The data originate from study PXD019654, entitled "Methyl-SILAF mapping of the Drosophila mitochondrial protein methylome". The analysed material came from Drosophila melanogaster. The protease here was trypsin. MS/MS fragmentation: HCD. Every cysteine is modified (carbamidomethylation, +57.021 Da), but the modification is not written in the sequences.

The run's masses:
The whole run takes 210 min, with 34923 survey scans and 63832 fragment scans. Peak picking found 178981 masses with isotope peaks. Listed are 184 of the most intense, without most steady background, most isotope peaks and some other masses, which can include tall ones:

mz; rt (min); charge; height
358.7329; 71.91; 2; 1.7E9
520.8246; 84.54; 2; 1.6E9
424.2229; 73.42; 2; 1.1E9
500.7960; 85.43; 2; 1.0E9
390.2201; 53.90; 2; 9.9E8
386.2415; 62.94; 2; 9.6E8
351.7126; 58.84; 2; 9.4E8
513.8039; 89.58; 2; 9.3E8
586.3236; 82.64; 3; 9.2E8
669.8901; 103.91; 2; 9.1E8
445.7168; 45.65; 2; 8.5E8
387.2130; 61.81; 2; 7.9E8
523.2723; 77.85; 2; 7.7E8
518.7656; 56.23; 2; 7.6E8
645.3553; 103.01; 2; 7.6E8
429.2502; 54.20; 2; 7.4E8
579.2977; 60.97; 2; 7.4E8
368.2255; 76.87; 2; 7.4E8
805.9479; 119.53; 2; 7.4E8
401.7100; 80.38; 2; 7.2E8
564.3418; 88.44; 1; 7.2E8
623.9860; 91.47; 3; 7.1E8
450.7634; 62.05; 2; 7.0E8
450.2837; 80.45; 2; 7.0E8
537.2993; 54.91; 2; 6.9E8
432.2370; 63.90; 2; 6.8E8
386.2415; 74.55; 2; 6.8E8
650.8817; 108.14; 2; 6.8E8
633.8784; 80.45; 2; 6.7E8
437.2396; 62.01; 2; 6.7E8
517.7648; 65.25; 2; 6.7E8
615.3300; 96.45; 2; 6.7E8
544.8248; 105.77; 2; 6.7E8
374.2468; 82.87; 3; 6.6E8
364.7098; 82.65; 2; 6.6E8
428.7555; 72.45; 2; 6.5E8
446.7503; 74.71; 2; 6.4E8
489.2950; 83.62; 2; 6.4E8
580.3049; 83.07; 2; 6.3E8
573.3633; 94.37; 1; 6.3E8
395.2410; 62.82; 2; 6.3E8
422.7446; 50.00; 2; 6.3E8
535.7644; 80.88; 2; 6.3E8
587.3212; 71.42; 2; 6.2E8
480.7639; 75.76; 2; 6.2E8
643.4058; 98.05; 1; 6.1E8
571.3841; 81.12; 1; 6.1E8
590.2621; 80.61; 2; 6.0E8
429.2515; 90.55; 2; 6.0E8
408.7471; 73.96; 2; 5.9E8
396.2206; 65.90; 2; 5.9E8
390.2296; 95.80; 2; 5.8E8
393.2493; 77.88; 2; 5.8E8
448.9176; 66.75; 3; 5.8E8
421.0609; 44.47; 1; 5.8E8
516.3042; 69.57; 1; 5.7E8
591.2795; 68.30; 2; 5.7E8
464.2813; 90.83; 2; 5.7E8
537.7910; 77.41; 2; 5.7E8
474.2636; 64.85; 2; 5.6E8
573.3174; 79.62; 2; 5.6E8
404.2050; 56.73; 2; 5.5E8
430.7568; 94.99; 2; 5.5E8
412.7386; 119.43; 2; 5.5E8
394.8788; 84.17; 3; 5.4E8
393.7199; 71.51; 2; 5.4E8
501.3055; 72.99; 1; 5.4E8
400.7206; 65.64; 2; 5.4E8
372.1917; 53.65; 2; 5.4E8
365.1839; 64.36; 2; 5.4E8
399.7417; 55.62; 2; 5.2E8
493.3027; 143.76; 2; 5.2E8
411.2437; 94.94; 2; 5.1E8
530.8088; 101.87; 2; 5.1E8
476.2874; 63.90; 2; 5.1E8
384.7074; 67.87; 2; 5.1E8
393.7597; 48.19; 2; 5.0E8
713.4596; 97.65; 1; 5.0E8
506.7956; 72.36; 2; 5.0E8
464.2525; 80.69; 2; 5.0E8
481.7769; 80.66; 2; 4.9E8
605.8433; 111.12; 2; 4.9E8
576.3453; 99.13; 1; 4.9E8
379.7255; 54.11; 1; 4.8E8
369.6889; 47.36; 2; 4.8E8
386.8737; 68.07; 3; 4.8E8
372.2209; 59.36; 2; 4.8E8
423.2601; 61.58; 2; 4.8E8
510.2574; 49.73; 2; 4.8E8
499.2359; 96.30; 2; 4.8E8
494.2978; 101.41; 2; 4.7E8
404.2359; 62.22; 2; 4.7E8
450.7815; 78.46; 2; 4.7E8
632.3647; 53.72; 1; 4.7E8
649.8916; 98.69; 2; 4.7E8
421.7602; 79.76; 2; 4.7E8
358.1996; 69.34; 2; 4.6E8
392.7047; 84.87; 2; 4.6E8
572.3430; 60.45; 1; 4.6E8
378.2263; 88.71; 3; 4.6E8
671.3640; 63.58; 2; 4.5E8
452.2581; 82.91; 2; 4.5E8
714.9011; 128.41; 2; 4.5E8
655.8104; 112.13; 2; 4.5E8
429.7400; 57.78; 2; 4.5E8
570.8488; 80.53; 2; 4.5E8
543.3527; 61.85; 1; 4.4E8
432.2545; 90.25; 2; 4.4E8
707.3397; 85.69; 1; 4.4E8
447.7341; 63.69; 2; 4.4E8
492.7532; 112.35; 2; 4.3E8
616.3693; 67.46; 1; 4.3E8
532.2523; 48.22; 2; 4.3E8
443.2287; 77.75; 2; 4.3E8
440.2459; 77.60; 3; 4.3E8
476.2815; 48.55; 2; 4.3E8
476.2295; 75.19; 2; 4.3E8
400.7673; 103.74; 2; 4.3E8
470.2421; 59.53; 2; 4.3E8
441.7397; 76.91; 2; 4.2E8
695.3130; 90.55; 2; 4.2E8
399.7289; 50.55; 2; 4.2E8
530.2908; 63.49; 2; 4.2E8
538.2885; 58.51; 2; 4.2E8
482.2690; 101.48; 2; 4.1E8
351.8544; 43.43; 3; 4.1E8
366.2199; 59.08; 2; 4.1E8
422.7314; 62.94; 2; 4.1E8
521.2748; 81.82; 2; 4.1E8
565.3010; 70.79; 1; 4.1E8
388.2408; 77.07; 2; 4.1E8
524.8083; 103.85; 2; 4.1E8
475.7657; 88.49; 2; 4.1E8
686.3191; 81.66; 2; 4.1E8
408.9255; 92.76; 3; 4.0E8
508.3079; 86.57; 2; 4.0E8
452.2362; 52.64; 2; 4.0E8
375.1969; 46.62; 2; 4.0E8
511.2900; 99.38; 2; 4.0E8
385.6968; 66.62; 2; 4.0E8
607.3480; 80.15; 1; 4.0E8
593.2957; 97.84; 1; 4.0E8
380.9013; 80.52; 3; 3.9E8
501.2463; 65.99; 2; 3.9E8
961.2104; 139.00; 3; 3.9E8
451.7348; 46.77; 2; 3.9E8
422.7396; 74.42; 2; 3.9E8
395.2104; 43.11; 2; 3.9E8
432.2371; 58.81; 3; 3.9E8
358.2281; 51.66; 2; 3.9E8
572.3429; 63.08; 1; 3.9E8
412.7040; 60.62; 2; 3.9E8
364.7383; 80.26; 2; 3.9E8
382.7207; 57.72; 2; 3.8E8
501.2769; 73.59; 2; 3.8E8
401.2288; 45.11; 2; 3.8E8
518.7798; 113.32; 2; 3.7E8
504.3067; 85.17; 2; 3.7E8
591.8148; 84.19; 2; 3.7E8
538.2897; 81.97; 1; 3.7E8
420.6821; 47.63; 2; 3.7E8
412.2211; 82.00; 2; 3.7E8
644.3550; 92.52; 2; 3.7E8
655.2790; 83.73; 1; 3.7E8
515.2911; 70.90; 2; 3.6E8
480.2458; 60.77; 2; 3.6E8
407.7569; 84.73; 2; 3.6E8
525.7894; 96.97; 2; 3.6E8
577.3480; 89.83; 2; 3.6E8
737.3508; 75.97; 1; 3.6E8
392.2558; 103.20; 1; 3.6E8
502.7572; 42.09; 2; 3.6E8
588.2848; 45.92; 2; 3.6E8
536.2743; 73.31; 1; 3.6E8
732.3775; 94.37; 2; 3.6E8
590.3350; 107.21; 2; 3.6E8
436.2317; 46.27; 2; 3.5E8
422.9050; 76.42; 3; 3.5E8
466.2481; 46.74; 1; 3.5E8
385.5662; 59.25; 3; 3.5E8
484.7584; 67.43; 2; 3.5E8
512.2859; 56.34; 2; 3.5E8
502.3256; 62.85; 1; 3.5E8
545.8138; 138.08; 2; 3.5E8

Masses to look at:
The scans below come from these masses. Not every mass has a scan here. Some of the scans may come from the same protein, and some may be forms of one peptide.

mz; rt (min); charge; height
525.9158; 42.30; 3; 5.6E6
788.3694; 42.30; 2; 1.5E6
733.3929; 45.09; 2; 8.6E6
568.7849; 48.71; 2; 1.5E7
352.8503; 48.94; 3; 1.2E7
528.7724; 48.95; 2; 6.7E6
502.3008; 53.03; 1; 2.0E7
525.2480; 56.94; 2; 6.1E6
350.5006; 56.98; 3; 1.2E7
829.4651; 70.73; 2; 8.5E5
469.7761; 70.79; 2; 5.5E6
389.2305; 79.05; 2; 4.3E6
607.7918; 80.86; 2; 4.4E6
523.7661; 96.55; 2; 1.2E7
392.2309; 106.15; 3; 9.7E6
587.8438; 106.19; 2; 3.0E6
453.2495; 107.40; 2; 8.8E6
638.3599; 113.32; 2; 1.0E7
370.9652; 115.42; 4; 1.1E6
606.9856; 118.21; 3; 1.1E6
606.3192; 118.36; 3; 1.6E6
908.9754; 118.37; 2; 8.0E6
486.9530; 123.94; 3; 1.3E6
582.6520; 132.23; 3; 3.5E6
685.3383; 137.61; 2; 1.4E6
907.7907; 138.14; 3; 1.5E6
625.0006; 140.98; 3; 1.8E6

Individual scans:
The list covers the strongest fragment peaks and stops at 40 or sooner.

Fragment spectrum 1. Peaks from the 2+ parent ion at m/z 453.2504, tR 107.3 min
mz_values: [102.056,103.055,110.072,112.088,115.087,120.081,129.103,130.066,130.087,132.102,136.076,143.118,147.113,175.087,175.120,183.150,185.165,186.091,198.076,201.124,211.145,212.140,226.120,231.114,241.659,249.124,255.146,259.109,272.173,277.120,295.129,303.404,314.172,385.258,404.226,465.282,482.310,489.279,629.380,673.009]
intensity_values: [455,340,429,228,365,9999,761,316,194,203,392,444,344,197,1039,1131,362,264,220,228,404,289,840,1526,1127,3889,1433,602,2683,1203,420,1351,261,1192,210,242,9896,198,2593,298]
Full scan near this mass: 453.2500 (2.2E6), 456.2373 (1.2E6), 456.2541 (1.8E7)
Interpreted peaks:
mz,ion
120.081,F immonium
482.310,y(4)
249.124,a(2)
272.173,y(2)
629.380,y(5)
255.146,y(2)-NH3
277.120,b(2)
385.258,y(3)
183.150,int(PL-CO)
241.659,y(4)++
175.120,y(1)
259.109,b(2)-H2O
102.056,a(1)
211.145,int(PL)
465.282,y(4)-NH3
112.088,R-NH3 immonium
Ranking:
#1 EFFPLPR (confidence 0.99)
Protein: LD37516p (Dmel\CG11771, Q9VC06)

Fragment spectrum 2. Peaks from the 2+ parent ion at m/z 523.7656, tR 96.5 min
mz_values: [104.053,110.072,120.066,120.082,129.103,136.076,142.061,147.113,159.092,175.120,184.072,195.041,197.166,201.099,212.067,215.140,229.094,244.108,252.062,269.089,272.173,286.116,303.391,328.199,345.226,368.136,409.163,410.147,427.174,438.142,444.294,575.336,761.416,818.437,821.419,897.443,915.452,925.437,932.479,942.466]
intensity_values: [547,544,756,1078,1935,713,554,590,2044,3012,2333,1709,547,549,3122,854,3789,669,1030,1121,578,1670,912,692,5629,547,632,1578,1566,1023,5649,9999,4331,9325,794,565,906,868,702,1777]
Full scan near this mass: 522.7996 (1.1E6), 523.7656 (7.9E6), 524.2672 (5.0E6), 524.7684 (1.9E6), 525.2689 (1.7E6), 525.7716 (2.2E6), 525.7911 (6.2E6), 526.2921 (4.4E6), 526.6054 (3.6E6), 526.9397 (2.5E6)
Interpreted peaks:
mz,ion
575.336,y(5)
818.437,y(7)
444.294,y(4)
345.226,y(3)
761.416,y(6)
229.094,b(2)
212.067,b(2)-NH3
175.120,y(1)
159.092,W immonium
286.116,b(3)
269.089,b(3)-NH3
915.452,y(8)-NH3
932.479,y(8)
328.199,y(3)-NH3
244.108,int(GW)
201.099,a(2)
104.053,M immonium
Ranking:
#1 NNGWMVGIR (confidence 0.99)
Protein: LD37516p (Dmel\CG11771, Q9VC06)

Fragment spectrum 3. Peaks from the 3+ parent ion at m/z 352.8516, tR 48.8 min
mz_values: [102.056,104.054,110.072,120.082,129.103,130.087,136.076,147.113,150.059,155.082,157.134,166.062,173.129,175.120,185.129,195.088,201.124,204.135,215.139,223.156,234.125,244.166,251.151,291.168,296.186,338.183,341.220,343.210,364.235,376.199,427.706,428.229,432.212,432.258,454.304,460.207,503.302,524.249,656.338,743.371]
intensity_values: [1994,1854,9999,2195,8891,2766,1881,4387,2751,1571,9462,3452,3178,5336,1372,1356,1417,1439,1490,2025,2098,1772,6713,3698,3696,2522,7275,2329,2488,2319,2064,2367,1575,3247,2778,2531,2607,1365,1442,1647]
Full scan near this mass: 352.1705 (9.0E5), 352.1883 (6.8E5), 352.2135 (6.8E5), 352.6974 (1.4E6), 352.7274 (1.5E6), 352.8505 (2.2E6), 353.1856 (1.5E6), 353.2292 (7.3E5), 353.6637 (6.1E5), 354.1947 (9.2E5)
Interpreted peaks:
mz,ion
110.072,H immonium
157.134,a(2)
129.103,y(1)-H2O
147.113,y(1)
291.168,y(3)
130.087,y(1)-NH3
338.183,int(LHS)
428.229,y(4)
427.706,y(8)-H2O++
102.056,E immonium
743.371,y(7)
656.338,y(6)
204.135,y(2)
185.129,b(2)
Ranking:
#1 ALESDLHSGK (confidence 0.99)
Protein: LD37516p (Dmel\CG11771, Q9VC06)

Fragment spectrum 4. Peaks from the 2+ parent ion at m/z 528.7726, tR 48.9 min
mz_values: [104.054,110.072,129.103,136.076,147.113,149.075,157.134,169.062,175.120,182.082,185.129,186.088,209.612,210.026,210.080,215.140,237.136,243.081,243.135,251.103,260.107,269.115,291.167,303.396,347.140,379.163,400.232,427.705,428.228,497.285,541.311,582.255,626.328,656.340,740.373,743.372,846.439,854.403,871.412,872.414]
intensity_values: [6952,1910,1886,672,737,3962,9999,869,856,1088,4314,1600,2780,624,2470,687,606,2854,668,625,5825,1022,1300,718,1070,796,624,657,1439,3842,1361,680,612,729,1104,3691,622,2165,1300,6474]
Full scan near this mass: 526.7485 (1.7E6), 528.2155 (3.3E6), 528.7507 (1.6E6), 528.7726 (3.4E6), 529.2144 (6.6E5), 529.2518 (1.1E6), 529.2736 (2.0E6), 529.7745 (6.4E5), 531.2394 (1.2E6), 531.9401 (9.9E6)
The same neutral mass as scan 3, in a different charge state and at about the same time. Recurring here: scan 3's b(2), y(1), y(3), y(4), y(6) and y(7).
Interpreted peaks:
mz,ion
157.134,a(2)
872.414,y(8)
185.129,b(2)
743.372,y(7)
854.403,y(8)-H2O
110.072,H immonium
129.103,y(1)-H2O
428.228,y(4)
541.311,y(5)
291.167,y(3)
147.113,y(1)
656.340,y(6)
215.140,int(LE-CO)
243.135,int(LE)
427.705,y(8)-H2O++
Ranking:
#1 ALESDLHSGK (confidence 0.99)
Protein: LD37516p (Dmel\CG11771, Q9VC06)

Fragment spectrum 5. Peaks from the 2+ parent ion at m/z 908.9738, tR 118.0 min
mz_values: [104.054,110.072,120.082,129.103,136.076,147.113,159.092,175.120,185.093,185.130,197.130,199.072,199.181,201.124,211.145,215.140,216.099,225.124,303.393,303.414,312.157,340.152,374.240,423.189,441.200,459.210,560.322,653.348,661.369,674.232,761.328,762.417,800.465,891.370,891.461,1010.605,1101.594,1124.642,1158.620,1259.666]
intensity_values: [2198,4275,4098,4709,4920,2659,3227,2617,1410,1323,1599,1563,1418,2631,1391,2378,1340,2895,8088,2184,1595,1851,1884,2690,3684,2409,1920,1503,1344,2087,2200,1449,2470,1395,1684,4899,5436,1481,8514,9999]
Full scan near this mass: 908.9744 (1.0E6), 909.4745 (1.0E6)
Interpreted peaks:
mz,ion
1259.666,y(12)
1158.620,y(11)
1101.594,y(10)
129.103,y(1)-H2O
441.200,b(4)-H2O
159.092,W immonium
225.124,b(2)-H2O
147.113,y(1)
201.124,y(2)-NH3
459.210,b(4)
215.140,a(2)
560.322,y(5)
374.240,y(4)
340.152,b(3)-H2O
891.461,y(8)
762.417,y(7)
211.145,int(PL)
661.369,y(6)
Ranking:
#1 ELDTVTGPLETTWGVAK (confidence 0.99)
Protein: LD37516p (Dmel\CG11771, Q9VC06)

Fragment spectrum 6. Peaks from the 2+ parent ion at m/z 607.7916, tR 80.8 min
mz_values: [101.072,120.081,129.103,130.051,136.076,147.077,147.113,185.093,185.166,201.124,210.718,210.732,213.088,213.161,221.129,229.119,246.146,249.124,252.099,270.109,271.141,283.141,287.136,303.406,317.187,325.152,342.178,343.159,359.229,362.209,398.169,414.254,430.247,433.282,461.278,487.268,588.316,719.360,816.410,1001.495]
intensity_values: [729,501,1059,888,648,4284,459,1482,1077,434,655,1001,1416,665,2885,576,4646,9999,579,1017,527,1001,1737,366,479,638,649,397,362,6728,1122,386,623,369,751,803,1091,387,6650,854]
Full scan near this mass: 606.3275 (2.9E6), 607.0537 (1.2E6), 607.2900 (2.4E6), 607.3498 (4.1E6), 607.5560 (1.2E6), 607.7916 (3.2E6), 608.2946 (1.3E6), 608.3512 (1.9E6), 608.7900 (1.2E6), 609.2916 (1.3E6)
Interpreted peaks:
mz,ion
816.410,y(7)
185.093,a(2)
213.088,b(2)
398.169,b(4)
588.316,y(5)
129.103,y(1)-H2O
270.109,b(3)
283.141,int(PGQ)
1001.495,y(9)
487.268,y(4)
101.072,Q immonium
430.247,y(3)
252.099,b(3)-H2O
147.113,y(1)
719.360,y(6)
Ranking:
#1 DPGQPMTGPWK isolated at M+1 (confidence 0.99)
Protein: LD37516p (Dmel\CG11771, Q9VC06)

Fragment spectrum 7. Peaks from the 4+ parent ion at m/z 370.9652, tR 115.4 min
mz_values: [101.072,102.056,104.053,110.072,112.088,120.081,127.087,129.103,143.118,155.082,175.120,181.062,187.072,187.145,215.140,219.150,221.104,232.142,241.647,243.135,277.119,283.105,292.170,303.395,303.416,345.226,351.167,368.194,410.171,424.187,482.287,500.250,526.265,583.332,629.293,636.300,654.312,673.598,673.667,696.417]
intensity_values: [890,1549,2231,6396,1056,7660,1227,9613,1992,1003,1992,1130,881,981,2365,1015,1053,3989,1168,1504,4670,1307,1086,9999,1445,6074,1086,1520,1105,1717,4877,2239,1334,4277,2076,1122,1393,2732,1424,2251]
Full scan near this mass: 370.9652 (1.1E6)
Interpreted peaks:
mz,ion
110.072,H immonium
345.226,y(3)
482.287,y(4)
583.332,y(5)
232.142,y(2)
696.417,y(6)
175.120,y(1)
102.056,E immonium
654.312,b(6)-NH3
283.105,b(3)-H2O
241.647,y(4)++
292.170,y(5)++
112.088,R-NH3 immonium
101.072,a(1)
Ranking:
#1 QDGLKELLTHLGR isolated at M+1 (confidence 0.99)
Protein: LD37516p (Dmel\CG11771, Q9VC06)

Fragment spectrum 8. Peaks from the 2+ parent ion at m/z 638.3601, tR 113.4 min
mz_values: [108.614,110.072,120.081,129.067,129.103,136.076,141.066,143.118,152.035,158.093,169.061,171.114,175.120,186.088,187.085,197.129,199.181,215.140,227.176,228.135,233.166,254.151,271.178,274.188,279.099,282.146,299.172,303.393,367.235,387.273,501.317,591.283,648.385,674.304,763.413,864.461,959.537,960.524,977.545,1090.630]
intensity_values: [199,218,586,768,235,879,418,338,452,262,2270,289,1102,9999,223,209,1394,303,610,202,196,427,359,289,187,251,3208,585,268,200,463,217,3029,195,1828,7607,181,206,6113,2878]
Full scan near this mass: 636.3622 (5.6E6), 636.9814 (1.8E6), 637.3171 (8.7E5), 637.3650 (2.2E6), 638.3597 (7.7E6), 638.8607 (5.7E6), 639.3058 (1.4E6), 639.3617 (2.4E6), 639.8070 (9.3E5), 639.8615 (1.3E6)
Interpreted peaks:
mz,ion
186.088,b(2)
864.461,y(7)
977.545,y(8)
299.172,b(3)
648.385,y(5)
1090.630,y(9)
169.061,b(2)-NH3
763.413,y(6)
199.181,int(II-CO)
175.120,y(1)
227.176,int(II)
120.081,F immonium
501.317,y(4)
271.178,a(3)
215.140,int(IT)
274.188,y(2)
158.093,a(2)
282.146,b(3)-NH3
197.129,int(IT-H2O)
960.524,y(8)-NH3
228.135,int(NL)
387.273,y(3)
959.537,y(8)-H2O
Ranking:
#1 GQIITDFNLVR (confidence 0.99)
Protein: LD37516p (Dmel\CG11771, Q9VC06)

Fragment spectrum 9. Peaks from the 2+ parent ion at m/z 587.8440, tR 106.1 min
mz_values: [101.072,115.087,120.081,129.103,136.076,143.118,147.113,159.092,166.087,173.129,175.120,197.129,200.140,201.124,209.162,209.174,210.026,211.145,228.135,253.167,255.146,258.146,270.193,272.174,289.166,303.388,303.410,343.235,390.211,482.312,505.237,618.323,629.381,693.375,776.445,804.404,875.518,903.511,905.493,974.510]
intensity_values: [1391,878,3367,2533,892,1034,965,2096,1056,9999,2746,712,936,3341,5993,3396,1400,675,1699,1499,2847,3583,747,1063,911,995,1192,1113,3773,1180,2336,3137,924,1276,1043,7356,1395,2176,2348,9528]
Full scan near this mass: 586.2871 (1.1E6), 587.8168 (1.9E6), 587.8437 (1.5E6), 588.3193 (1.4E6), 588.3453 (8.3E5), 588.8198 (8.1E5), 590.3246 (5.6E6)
Compared with scan 1, this peptide measures about 269.19 Da heavier. Recurring here: scan 1's y(1), y(2), y(4) and y(5).
Interpreted peaks:
mz,ion
120.081,F immonium
255.146,y(2)-NH3
175.120,y(1)
905.493,y(7)
903.511,b(7)
253.167,b(2)-NH3
875.518,a(7)
693.375,b(5)
482.312,y(4)
272.174,y(2)
776.445,y(6)
629.381,y(5)
270.193,b(2)
Ranking:
#1 LREFFPLPR (confidence 0.99)
Protein: LD37516p (Dmel\CG11771, Q9VC06)

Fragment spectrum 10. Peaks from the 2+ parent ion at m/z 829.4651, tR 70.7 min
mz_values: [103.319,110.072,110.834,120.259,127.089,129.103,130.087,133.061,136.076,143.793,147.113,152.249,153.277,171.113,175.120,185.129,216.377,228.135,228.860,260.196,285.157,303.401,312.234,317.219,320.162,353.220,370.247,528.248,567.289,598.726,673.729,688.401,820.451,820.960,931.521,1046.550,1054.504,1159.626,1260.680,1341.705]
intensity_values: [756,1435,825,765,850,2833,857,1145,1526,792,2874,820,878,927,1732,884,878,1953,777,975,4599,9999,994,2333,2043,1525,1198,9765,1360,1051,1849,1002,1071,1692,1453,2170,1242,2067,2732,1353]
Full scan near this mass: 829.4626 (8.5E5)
Interpreted peaks:
mz,ion
285.157,b(3)
147.113,y(1)
129.103,y(1)-H2O
1260.680,y(11)
317.219,y(3)
1046.550,y(9)
1159.626,y(10)
228.135,b(2)
820.960,parent-H2O++ isotope
931.521,y(8)
1341.705,b(12)
820.451,parent-H2O++
688.401,y(6)
260.196,y(2)
130.087,y(1)-NH3
Ranking:
#1 LNGLTLDKDKQDGLK (confidence 0.99)
Protein: LD37516p (Dmel\CG11771, Q9VC06)

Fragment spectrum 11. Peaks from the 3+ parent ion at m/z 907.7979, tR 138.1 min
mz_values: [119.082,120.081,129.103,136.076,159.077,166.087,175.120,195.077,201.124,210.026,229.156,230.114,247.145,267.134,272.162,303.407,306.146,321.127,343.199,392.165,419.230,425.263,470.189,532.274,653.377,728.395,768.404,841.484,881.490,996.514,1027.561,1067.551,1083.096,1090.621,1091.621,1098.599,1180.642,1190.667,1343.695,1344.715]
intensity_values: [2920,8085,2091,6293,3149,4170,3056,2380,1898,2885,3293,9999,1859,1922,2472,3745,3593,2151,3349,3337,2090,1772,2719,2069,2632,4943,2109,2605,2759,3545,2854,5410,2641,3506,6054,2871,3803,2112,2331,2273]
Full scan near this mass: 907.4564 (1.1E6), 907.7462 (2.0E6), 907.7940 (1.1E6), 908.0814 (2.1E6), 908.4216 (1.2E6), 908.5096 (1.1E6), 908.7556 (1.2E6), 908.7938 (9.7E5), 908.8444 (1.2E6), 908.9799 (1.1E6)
Interpreted peaks:
mz,ion
230.114,b(2)
136.076,Y immonium
1067.551,y(9)
1180.642,y(10)
996.514,y(8)
343.199,b(3)
175.120,y(1)
881.490,y(7)
653.377,y(5)
1343.695,y(11)
768.404,y(6)
425.263,y(3)
Ranking:
#1 TQLAGYNLCQDLYLADLDVELHR isolated at M+1 (confidence 0.85)
#2 TQLAGYN[+0.9840]LCQDLYLADLDVELHR (confidence 0.05)
The 1 Da shift has two readings: isotope or deamidation.
Protein: LD37516p (Dmel\CG11771, Q9VC06)

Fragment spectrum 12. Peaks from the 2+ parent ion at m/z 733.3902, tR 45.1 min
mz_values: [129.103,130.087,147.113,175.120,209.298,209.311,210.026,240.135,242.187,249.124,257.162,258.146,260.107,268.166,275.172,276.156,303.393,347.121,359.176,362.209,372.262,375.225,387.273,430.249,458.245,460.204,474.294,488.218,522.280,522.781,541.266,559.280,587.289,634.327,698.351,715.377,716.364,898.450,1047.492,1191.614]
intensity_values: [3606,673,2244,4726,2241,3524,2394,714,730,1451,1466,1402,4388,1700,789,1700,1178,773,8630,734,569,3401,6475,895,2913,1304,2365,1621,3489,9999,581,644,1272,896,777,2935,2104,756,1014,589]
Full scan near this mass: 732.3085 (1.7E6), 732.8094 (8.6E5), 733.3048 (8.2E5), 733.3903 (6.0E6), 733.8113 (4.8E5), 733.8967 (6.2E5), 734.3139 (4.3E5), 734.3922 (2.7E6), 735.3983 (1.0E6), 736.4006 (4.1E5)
Interpreted peaks:
mz,ion
129.103,y(1)-H2O
147.113,y(1)
257.162,b(2)
258.146,y(2)-NH3
275.172,y(2)
240.135,b(2)-NH3
130.087,y(1)-NH3
1191.614,b(11)
Ranking:
#1 KQLAAEHGLQDQK (confidence 0.90)
Protein: LD37516p (Dmel\CG11771, Q9VC06)

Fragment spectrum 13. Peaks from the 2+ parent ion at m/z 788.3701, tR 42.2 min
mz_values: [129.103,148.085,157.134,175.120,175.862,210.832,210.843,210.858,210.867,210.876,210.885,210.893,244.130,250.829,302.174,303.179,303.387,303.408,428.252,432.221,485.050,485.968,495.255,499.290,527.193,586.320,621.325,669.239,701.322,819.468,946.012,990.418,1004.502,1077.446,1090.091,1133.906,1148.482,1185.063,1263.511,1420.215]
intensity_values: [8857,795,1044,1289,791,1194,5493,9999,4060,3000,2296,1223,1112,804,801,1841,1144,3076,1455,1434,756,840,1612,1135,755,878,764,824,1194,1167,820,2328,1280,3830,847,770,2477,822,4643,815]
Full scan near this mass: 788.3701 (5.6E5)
Interpreted peaks:
mz,ion
1263.511,y(12)
1077.446,y(10)
1148.482,y(11)
990.418,y(9)
303.179,y(2)
428.252,b(4)
432.221,y(3)
175.120,y(1)
701.322,y(6)
499.290,b(5)
157.134,a(2)
586.320,b(6)
Ranking:
#1 ALKDASSDSGPDEQR (confidence 0.99)
Protein: LD37516p (Dmel\CG11771, Q9VC06)

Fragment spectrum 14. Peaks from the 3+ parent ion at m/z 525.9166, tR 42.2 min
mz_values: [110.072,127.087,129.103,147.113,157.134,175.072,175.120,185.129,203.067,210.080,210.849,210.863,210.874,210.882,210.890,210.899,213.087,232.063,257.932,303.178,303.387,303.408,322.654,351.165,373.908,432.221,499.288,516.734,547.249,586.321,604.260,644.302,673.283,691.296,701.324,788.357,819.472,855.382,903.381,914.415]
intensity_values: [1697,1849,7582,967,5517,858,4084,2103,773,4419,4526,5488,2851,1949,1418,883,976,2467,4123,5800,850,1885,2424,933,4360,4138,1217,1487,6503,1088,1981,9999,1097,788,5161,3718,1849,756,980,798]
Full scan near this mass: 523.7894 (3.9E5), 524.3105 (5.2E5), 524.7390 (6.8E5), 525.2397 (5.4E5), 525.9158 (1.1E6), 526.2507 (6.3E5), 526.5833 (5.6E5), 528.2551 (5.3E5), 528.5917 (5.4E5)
Same neutral mass as scan 13, in a different charge state and at about the same time. Recurring here: scan 13's b(5), b(6), y(1), y(2), y(3) and y(6).
Interpreted peaks:
mz,ion
644.302,y(5)
547.249,y(4)
303.178,y(2)
157.134,a(2)
701.324,y(6)
432.221,y(3)
175.120,y(1)
788.357,y(7)
322.654,y(5)++
185.129,b(2)
499.288,b(5)
586.321,b(6)
903.381,y(8)
213.087,int(PD)
351.165,y(6)++
175.072,int(SS)
914.415,b(10)-H2O
203.067,int(SD)
Ranking:
#1 ALKDASSDSGPDEQR (confidence 0.99)
Protein: LD37516p (Dmel\CG11771, Q9VC06)

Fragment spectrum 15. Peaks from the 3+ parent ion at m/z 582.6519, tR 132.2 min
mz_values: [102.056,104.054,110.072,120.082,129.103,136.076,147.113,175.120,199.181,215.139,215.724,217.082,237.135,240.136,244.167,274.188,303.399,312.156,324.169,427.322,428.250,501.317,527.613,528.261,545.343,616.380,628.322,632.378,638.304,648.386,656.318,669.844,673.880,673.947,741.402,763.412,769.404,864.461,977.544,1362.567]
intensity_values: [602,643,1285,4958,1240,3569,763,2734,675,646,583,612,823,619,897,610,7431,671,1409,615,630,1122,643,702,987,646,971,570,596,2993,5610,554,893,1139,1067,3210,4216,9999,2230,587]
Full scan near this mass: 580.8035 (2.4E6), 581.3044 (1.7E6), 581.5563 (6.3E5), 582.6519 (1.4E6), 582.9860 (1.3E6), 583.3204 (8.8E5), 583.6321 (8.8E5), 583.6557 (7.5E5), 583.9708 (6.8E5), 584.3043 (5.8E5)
Against scan 8, this peptide measures about 470.23 Da heavier. Shared peaks include scan 8's y(1), y(2), y(4), y(5), y(6), y(7) and y(8). Shifted by that mass: scan 8's b(2) to 656.318 (b(6) here), b(3) to 769.404 (b(7) here).
Interpreted peaks:
mz,ion
864.461,y(7)
656.318,b(6)
120.082,F immonium
769.404,b(7)
763.412,y(6)
648.386,y(5)
175.120,y(1)
977.544,y(8)
324.169,b(3)
110.072,H immonium
501.317,y(4)
628.322,a(6)
237.135,b(2)
528.261,b(5)
215.139,int(IT)
217.082,int(TD)
274.188,y(2)
638.304,b(6)-H2O
Ranking:
#1 VHSFGQIITDFNLVR (confidence 0.99)
Protein: LD37516p (Dmel\CG11771, Q9VC06)

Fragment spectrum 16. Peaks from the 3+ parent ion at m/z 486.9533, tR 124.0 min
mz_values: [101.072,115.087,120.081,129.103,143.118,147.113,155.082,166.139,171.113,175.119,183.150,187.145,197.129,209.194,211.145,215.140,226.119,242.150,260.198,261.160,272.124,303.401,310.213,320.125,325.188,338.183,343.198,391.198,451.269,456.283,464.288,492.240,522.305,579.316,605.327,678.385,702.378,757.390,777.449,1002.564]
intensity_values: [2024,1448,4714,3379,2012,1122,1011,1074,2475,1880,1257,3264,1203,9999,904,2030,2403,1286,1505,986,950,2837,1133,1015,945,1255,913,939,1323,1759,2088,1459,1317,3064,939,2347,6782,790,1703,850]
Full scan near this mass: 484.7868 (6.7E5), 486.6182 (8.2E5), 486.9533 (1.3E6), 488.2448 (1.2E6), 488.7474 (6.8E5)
Interpreted peaks:
mz,ion
120.081,F immonium
129.103,y(1)-H2O
187.145,a(2)
579.316,y(5)
678.385,y(6)
464.288,y(4)
215.140,b(2)
101.072,Q immonium
456.283,b(4)
777.449,y(7)
260.198,y(2)
197.129,b(2)-H2O
310.213,b(3)-H2O
147.113,y(1)
320.125,int(DGF)
272.124,int(VDG)
325.188,int(PQV)
343.198,int(TLQ)
1002.564,y(9)
Ranking:
#1 ITLQPQVVDGFLK isolated at M+1 (confidence 0.99)
Protein: LD37516p (Dmel\CG11771, Q9VC06)

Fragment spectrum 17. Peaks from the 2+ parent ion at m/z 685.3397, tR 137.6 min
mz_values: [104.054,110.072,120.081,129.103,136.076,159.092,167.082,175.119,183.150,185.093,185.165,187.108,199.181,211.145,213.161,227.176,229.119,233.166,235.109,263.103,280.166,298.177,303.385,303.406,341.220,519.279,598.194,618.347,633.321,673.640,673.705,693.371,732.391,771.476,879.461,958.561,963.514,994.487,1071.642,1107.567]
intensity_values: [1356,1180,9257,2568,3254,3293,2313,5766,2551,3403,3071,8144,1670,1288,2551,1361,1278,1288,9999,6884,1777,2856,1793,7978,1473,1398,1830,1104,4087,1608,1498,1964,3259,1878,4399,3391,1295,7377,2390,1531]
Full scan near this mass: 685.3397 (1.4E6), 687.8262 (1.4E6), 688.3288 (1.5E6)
Interpreted peaks:
mz,ion
235.109,a(2)
120.081,F immonium
994.487,y(8)
263.103,b(2)
175.119,y(1)
879.461,y(7)
633.321,y(5)
732.391,y(6)
1107.567,y(9)
229.119,int(ID)
Ranking:
#1 DFIDFVETVER (confidence 0.99)
Protein: Epoxide hydrolase (Jheh1, C8AXY5)

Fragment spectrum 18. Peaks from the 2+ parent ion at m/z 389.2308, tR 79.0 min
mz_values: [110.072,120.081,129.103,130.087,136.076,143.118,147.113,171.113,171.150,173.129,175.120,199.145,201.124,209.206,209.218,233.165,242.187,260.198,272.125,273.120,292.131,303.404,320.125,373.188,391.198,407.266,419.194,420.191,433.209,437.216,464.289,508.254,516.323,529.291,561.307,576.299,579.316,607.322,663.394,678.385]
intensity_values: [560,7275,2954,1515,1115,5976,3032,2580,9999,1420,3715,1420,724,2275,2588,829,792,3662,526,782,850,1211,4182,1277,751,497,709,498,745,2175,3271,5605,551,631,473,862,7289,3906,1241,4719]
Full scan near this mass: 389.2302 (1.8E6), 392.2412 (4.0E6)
Interpreted peaks:
mz,ion
171.150,a(2)
579.316,y(5)
120.081,F immonium
678.385,y(6)
320.125,int(DGF)
260.198,y(2)
464.289,y(4)
147.113,y(1)
129.103,y(1)-H2O
130.087,y(1)-NH3
199.145,b(2)
242.187,y(2)-H2O
433.209,int(DGFL)
419.194,int(VDGF)
272.125,int(VDG)
407.266,y(3)
561.307,y(5)-H2O
Ranking:
#1 VVDGFLK (confidence 0.99)
Protein: LD37516p (Dmel\CG11771, Q9VC06)

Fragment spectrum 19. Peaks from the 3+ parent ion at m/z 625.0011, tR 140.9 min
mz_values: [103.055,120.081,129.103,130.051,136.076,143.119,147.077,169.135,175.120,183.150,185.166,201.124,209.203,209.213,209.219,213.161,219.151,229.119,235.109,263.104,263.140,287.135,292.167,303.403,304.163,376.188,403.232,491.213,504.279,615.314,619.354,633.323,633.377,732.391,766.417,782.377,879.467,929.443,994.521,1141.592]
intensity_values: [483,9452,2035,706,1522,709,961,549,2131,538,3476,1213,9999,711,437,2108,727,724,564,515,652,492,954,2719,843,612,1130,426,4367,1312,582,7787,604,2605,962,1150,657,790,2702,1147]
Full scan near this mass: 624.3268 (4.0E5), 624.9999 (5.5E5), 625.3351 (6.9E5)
Against scan 17, this peptide measures about 503.32 Da heavier. The peaks in common include scan 17's y(1), y(5), y(6) and y(7). Moved by the same mass: that scan's b(2) to 766.417 (b(6) here).
Interpreted peaks:
mz,ion
120.081,F immonium
633.323,y(5)
504.279,y(4)
185.166,a(2)
994.521,b(8)
732.391,y(6)
175.120,y(1)
213.161,b(2)
136.076,Y immonium
615.314,y(5)-H2O
201.124,int(TV)
1141.592,b(9)
403.232,y(3)
766.417,b(6)
292.167,int(YK)
304.163,y(2)
229.119,int(ID)
879.467,y(7)
376.188,int(DFI)
235.109,int(DF-CO)
263.104,int(DF)
287.135,y(2)-NH3
491.213,int(DFID)
Ranking:
#1 VLYKDFIDFVETVER (confidence 0.99)
Protein: Epoxide hydrolase (Jheh1, C8AXY5)

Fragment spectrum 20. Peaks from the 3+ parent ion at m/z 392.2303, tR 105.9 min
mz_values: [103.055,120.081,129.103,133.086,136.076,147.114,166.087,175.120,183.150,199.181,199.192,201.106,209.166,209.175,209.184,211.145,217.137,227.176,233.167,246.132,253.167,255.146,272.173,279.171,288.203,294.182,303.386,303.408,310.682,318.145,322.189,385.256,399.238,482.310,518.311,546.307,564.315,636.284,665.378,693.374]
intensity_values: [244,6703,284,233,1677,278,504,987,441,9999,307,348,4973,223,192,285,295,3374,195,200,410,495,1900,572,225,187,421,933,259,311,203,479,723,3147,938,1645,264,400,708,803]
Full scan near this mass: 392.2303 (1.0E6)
The same neutral mass as scan 9, at another charge and at about the same time. The peaks in common include scan 9's b(5), y(1), y(2) and y(4).
Interpreted peaks:
mz,ion
120.081,F immonium
482.310,y(4)
272.173,y(2)
546.307,b(4)
175.120,y(1)
518.311,a(4)
693.374,b(5)
399.238,b(3)
665.378,a(5)
255.146,y(2)-NH3
385.256,y(3)
253.167,b(2)-NH3
Ranking:
#1 LREFFPLPR (confidence 0.99)
Protein: LD37516p (Dmel\CG11771, Q9VC06)

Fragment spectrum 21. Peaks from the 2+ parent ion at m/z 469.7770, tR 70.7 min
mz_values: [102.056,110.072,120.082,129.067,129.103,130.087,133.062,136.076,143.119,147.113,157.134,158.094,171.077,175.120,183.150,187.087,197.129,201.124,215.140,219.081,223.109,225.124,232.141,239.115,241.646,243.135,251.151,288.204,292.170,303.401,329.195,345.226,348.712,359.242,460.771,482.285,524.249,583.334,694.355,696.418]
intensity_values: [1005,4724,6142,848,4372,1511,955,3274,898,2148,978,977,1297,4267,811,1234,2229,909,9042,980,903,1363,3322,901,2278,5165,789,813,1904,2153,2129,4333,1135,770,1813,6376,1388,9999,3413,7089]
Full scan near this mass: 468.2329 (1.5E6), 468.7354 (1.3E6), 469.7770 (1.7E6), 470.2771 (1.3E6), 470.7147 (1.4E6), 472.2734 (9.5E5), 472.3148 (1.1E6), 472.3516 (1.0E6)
Interpreted peaks:
mz,ion
583.334,y(5)
215.140,a(2)
696.418,y(6)
482.285,y(4)
243.135,b(2)
110.072,H immonium
345.226,y(3)
175.120,y(1)
232.141,y(2)
241.646,y(4)++
292.170,y(5)++
460.771,parent-H2O++
225.124,b(2)-H2O
348.712,y(6)++
102.056,a(1)
158.094,y(1)-NH3
239.115,int(TH)
251.151,int(HL)
Ranking:
#1 ELLTHLGR (confidence 0.99)
Protein: LD37516p (Dmel\CG11771, Q9VC06)

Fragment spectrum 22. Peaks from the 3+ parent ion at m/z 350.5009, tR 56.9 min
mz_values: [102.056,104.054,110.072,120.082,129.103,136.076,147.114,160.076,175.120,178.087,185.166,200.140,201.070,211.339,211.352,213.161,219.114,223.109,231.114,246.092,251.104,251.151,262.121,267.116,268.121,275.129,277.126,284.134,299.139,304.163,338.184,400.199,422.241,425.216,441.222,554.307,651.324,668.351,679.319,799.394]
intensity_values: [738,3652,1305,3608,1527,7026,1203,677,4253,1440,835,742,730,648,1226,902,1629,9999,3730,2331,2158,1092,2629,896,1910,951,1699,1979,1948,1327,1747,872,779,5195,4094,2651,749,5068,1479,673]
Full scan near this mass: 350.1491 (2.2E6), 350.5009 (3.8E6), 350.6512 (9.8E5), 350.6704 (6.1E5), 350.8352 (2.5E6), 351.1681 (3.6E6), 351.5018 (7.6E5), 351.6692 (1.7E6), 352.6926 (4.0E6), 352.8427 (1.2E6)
Interpreted peaks:
mz,ion
223.109,a(2)
136.076,Y immonium
668.351,y(5)
175.120,y(1)
441.222,y(3)
104.054,M immonium
554.307,y(4)
246.092,int(MN)
251.104,b(2)
304.163,y(2)
110.072,H immonium
251.151,int(IH)
400.199,y(6)++
651.324,y(5)-NH3
102.056,E immonium
799.394,y(6)
Ranking:
#1 SYMNIHER (confidence 0.99)
Protein: LD37516p (Dmel\CG11771, Q9VC06)

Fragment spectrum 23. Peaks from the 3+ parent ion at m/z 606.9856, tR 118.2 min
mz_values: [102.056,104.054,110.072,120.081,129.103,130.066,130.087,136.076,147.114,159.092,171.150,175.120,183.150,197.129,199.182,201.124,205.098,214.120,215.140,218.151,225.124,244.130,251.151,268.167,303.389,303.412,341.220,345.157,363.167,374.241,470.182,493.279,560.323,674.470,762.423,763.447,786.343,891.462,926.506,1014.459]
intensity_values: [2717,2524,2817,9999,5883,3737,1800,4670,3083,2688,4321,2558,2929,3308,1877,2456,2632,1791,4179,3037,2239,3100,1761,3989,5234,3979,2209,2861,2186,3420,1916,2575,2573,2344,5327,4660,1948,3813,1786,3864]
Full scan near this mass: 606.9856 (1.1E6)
Interpreted peaks:
mz,ion
129.103,y(1)-H2O
762.423,y(7)
215.140,a(2)
268.167,int(GPL)
891.462,y(8)
374.241,y(4)
147.114,y(1)
218.151,y(2)
345.157,int(TWG)
102.056,a(1)
159.092,W immonium
560.323,y(5)
201.124,y(2)-NH3
225.124,b(2)-H2O
130.087,y(1)-NH3
Ranking:
#1 ELDTVTGPLETTWGVAK isolated at M+2 (confidence 0.90)
Protein: LD37516p (Dmel\CG11771, Q9VC06)

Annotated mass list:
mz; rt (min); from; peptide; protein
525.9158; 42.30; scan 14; ALKDASSDSGPDEQR; LD37516p (Q9VC06)
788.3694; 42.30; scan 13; ALKDASSDSGPDEQR; LD37516p (Q9VC06)
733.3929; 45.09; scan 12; KQLAAEHGLQDQK; LD37516p (Q9VC06)
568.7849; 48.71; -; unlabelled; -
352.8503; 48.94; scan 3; ALESDLHSGK; LD37516p (Q9VC06)
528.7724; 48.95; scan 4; ALESDLHSGK; LD37516p (Q9VC06)
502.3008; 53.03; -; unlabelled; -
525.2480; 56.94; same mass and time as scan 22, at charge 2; SYMNIHER; LD37516p (Q9VC06)
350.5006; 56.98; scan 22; SYMNIHER; LD37516p (Q9VC06)
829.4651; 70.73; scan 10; LNGLTLDKDKQDGLK; LD37516p (Q9VC06)
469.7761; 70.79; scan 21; ELLTHLGR; LD37516p (Q9VC06)
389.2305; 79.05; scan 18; VVDGFLK; LD37516p (Q9VC06)
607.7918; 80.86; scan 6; DPGQPMTGPWK isolated at M+1; LD37516p (Q9VC06)
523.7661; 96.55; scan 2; NNGWMVGIR; LD37516p (Q9VC06)
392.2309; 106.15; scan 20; LREFFPLPR; LD37516p (Q9VC06)
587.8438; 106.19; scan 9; LREFFPLPR; LD37516p (Q9VC06)
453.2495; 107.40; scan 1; EFFPLPR; LD37516p (Q9VC06)
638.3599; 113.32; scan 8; GQIITDFNLVR; LD37516p (Q9VC06)
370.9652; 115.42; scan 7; QDGLKELLTHLGR isolated at M+1; LD37516p (Q9VC06)
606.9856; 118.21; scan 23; ELDTVTGPLETTWGVAK isolated at M+2; LD37516p (Q9VC06)
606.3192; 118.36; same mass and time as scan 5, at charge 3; ELDTVTGPLETTWGVAK; LD37516p (Q9VC06)
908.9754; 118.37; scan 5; ELDTVTGPLETTWGVAK; LD37516p (Q9VC06)
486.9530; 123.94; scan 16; ITLQPQVVDGFLK isolated at M+1; LD37516p (Q9VC06)
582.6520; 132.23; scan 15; VHSFGQIITDFNLVR; LD37516p (Q9VC06)
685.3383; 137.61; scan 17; DFIDFVETVER; Jheh1
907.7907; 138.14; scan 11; TQLAGYNLCQDLYLADLDVELHR isolated at M+1; LD37516p (Q9VC06)
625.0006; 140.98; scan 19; VLYKDFIDFVETVER; Jheh1

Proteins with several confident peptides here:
- Scans 1, 2, 3, 4, 5, 6, 7, 8, 9, 10, 11, 12, 13, 14, 15, 16, 18, 20, 21, 22 and 23: 17 peptides of LD37516p (Dmel\CG11771, Q9VC06). These scans cover residues 83-92, 102-118, 132-139, 156-170, 181-203, 216-230, 243-266, 380-401, 465-473 and 586-608 of its 730 residues.
- Scans 17 and 19: 2 peptides of Epoxide hydrolase (Jheh1, C8AXY5). These scans cover residues 453-467 of its 474 residues.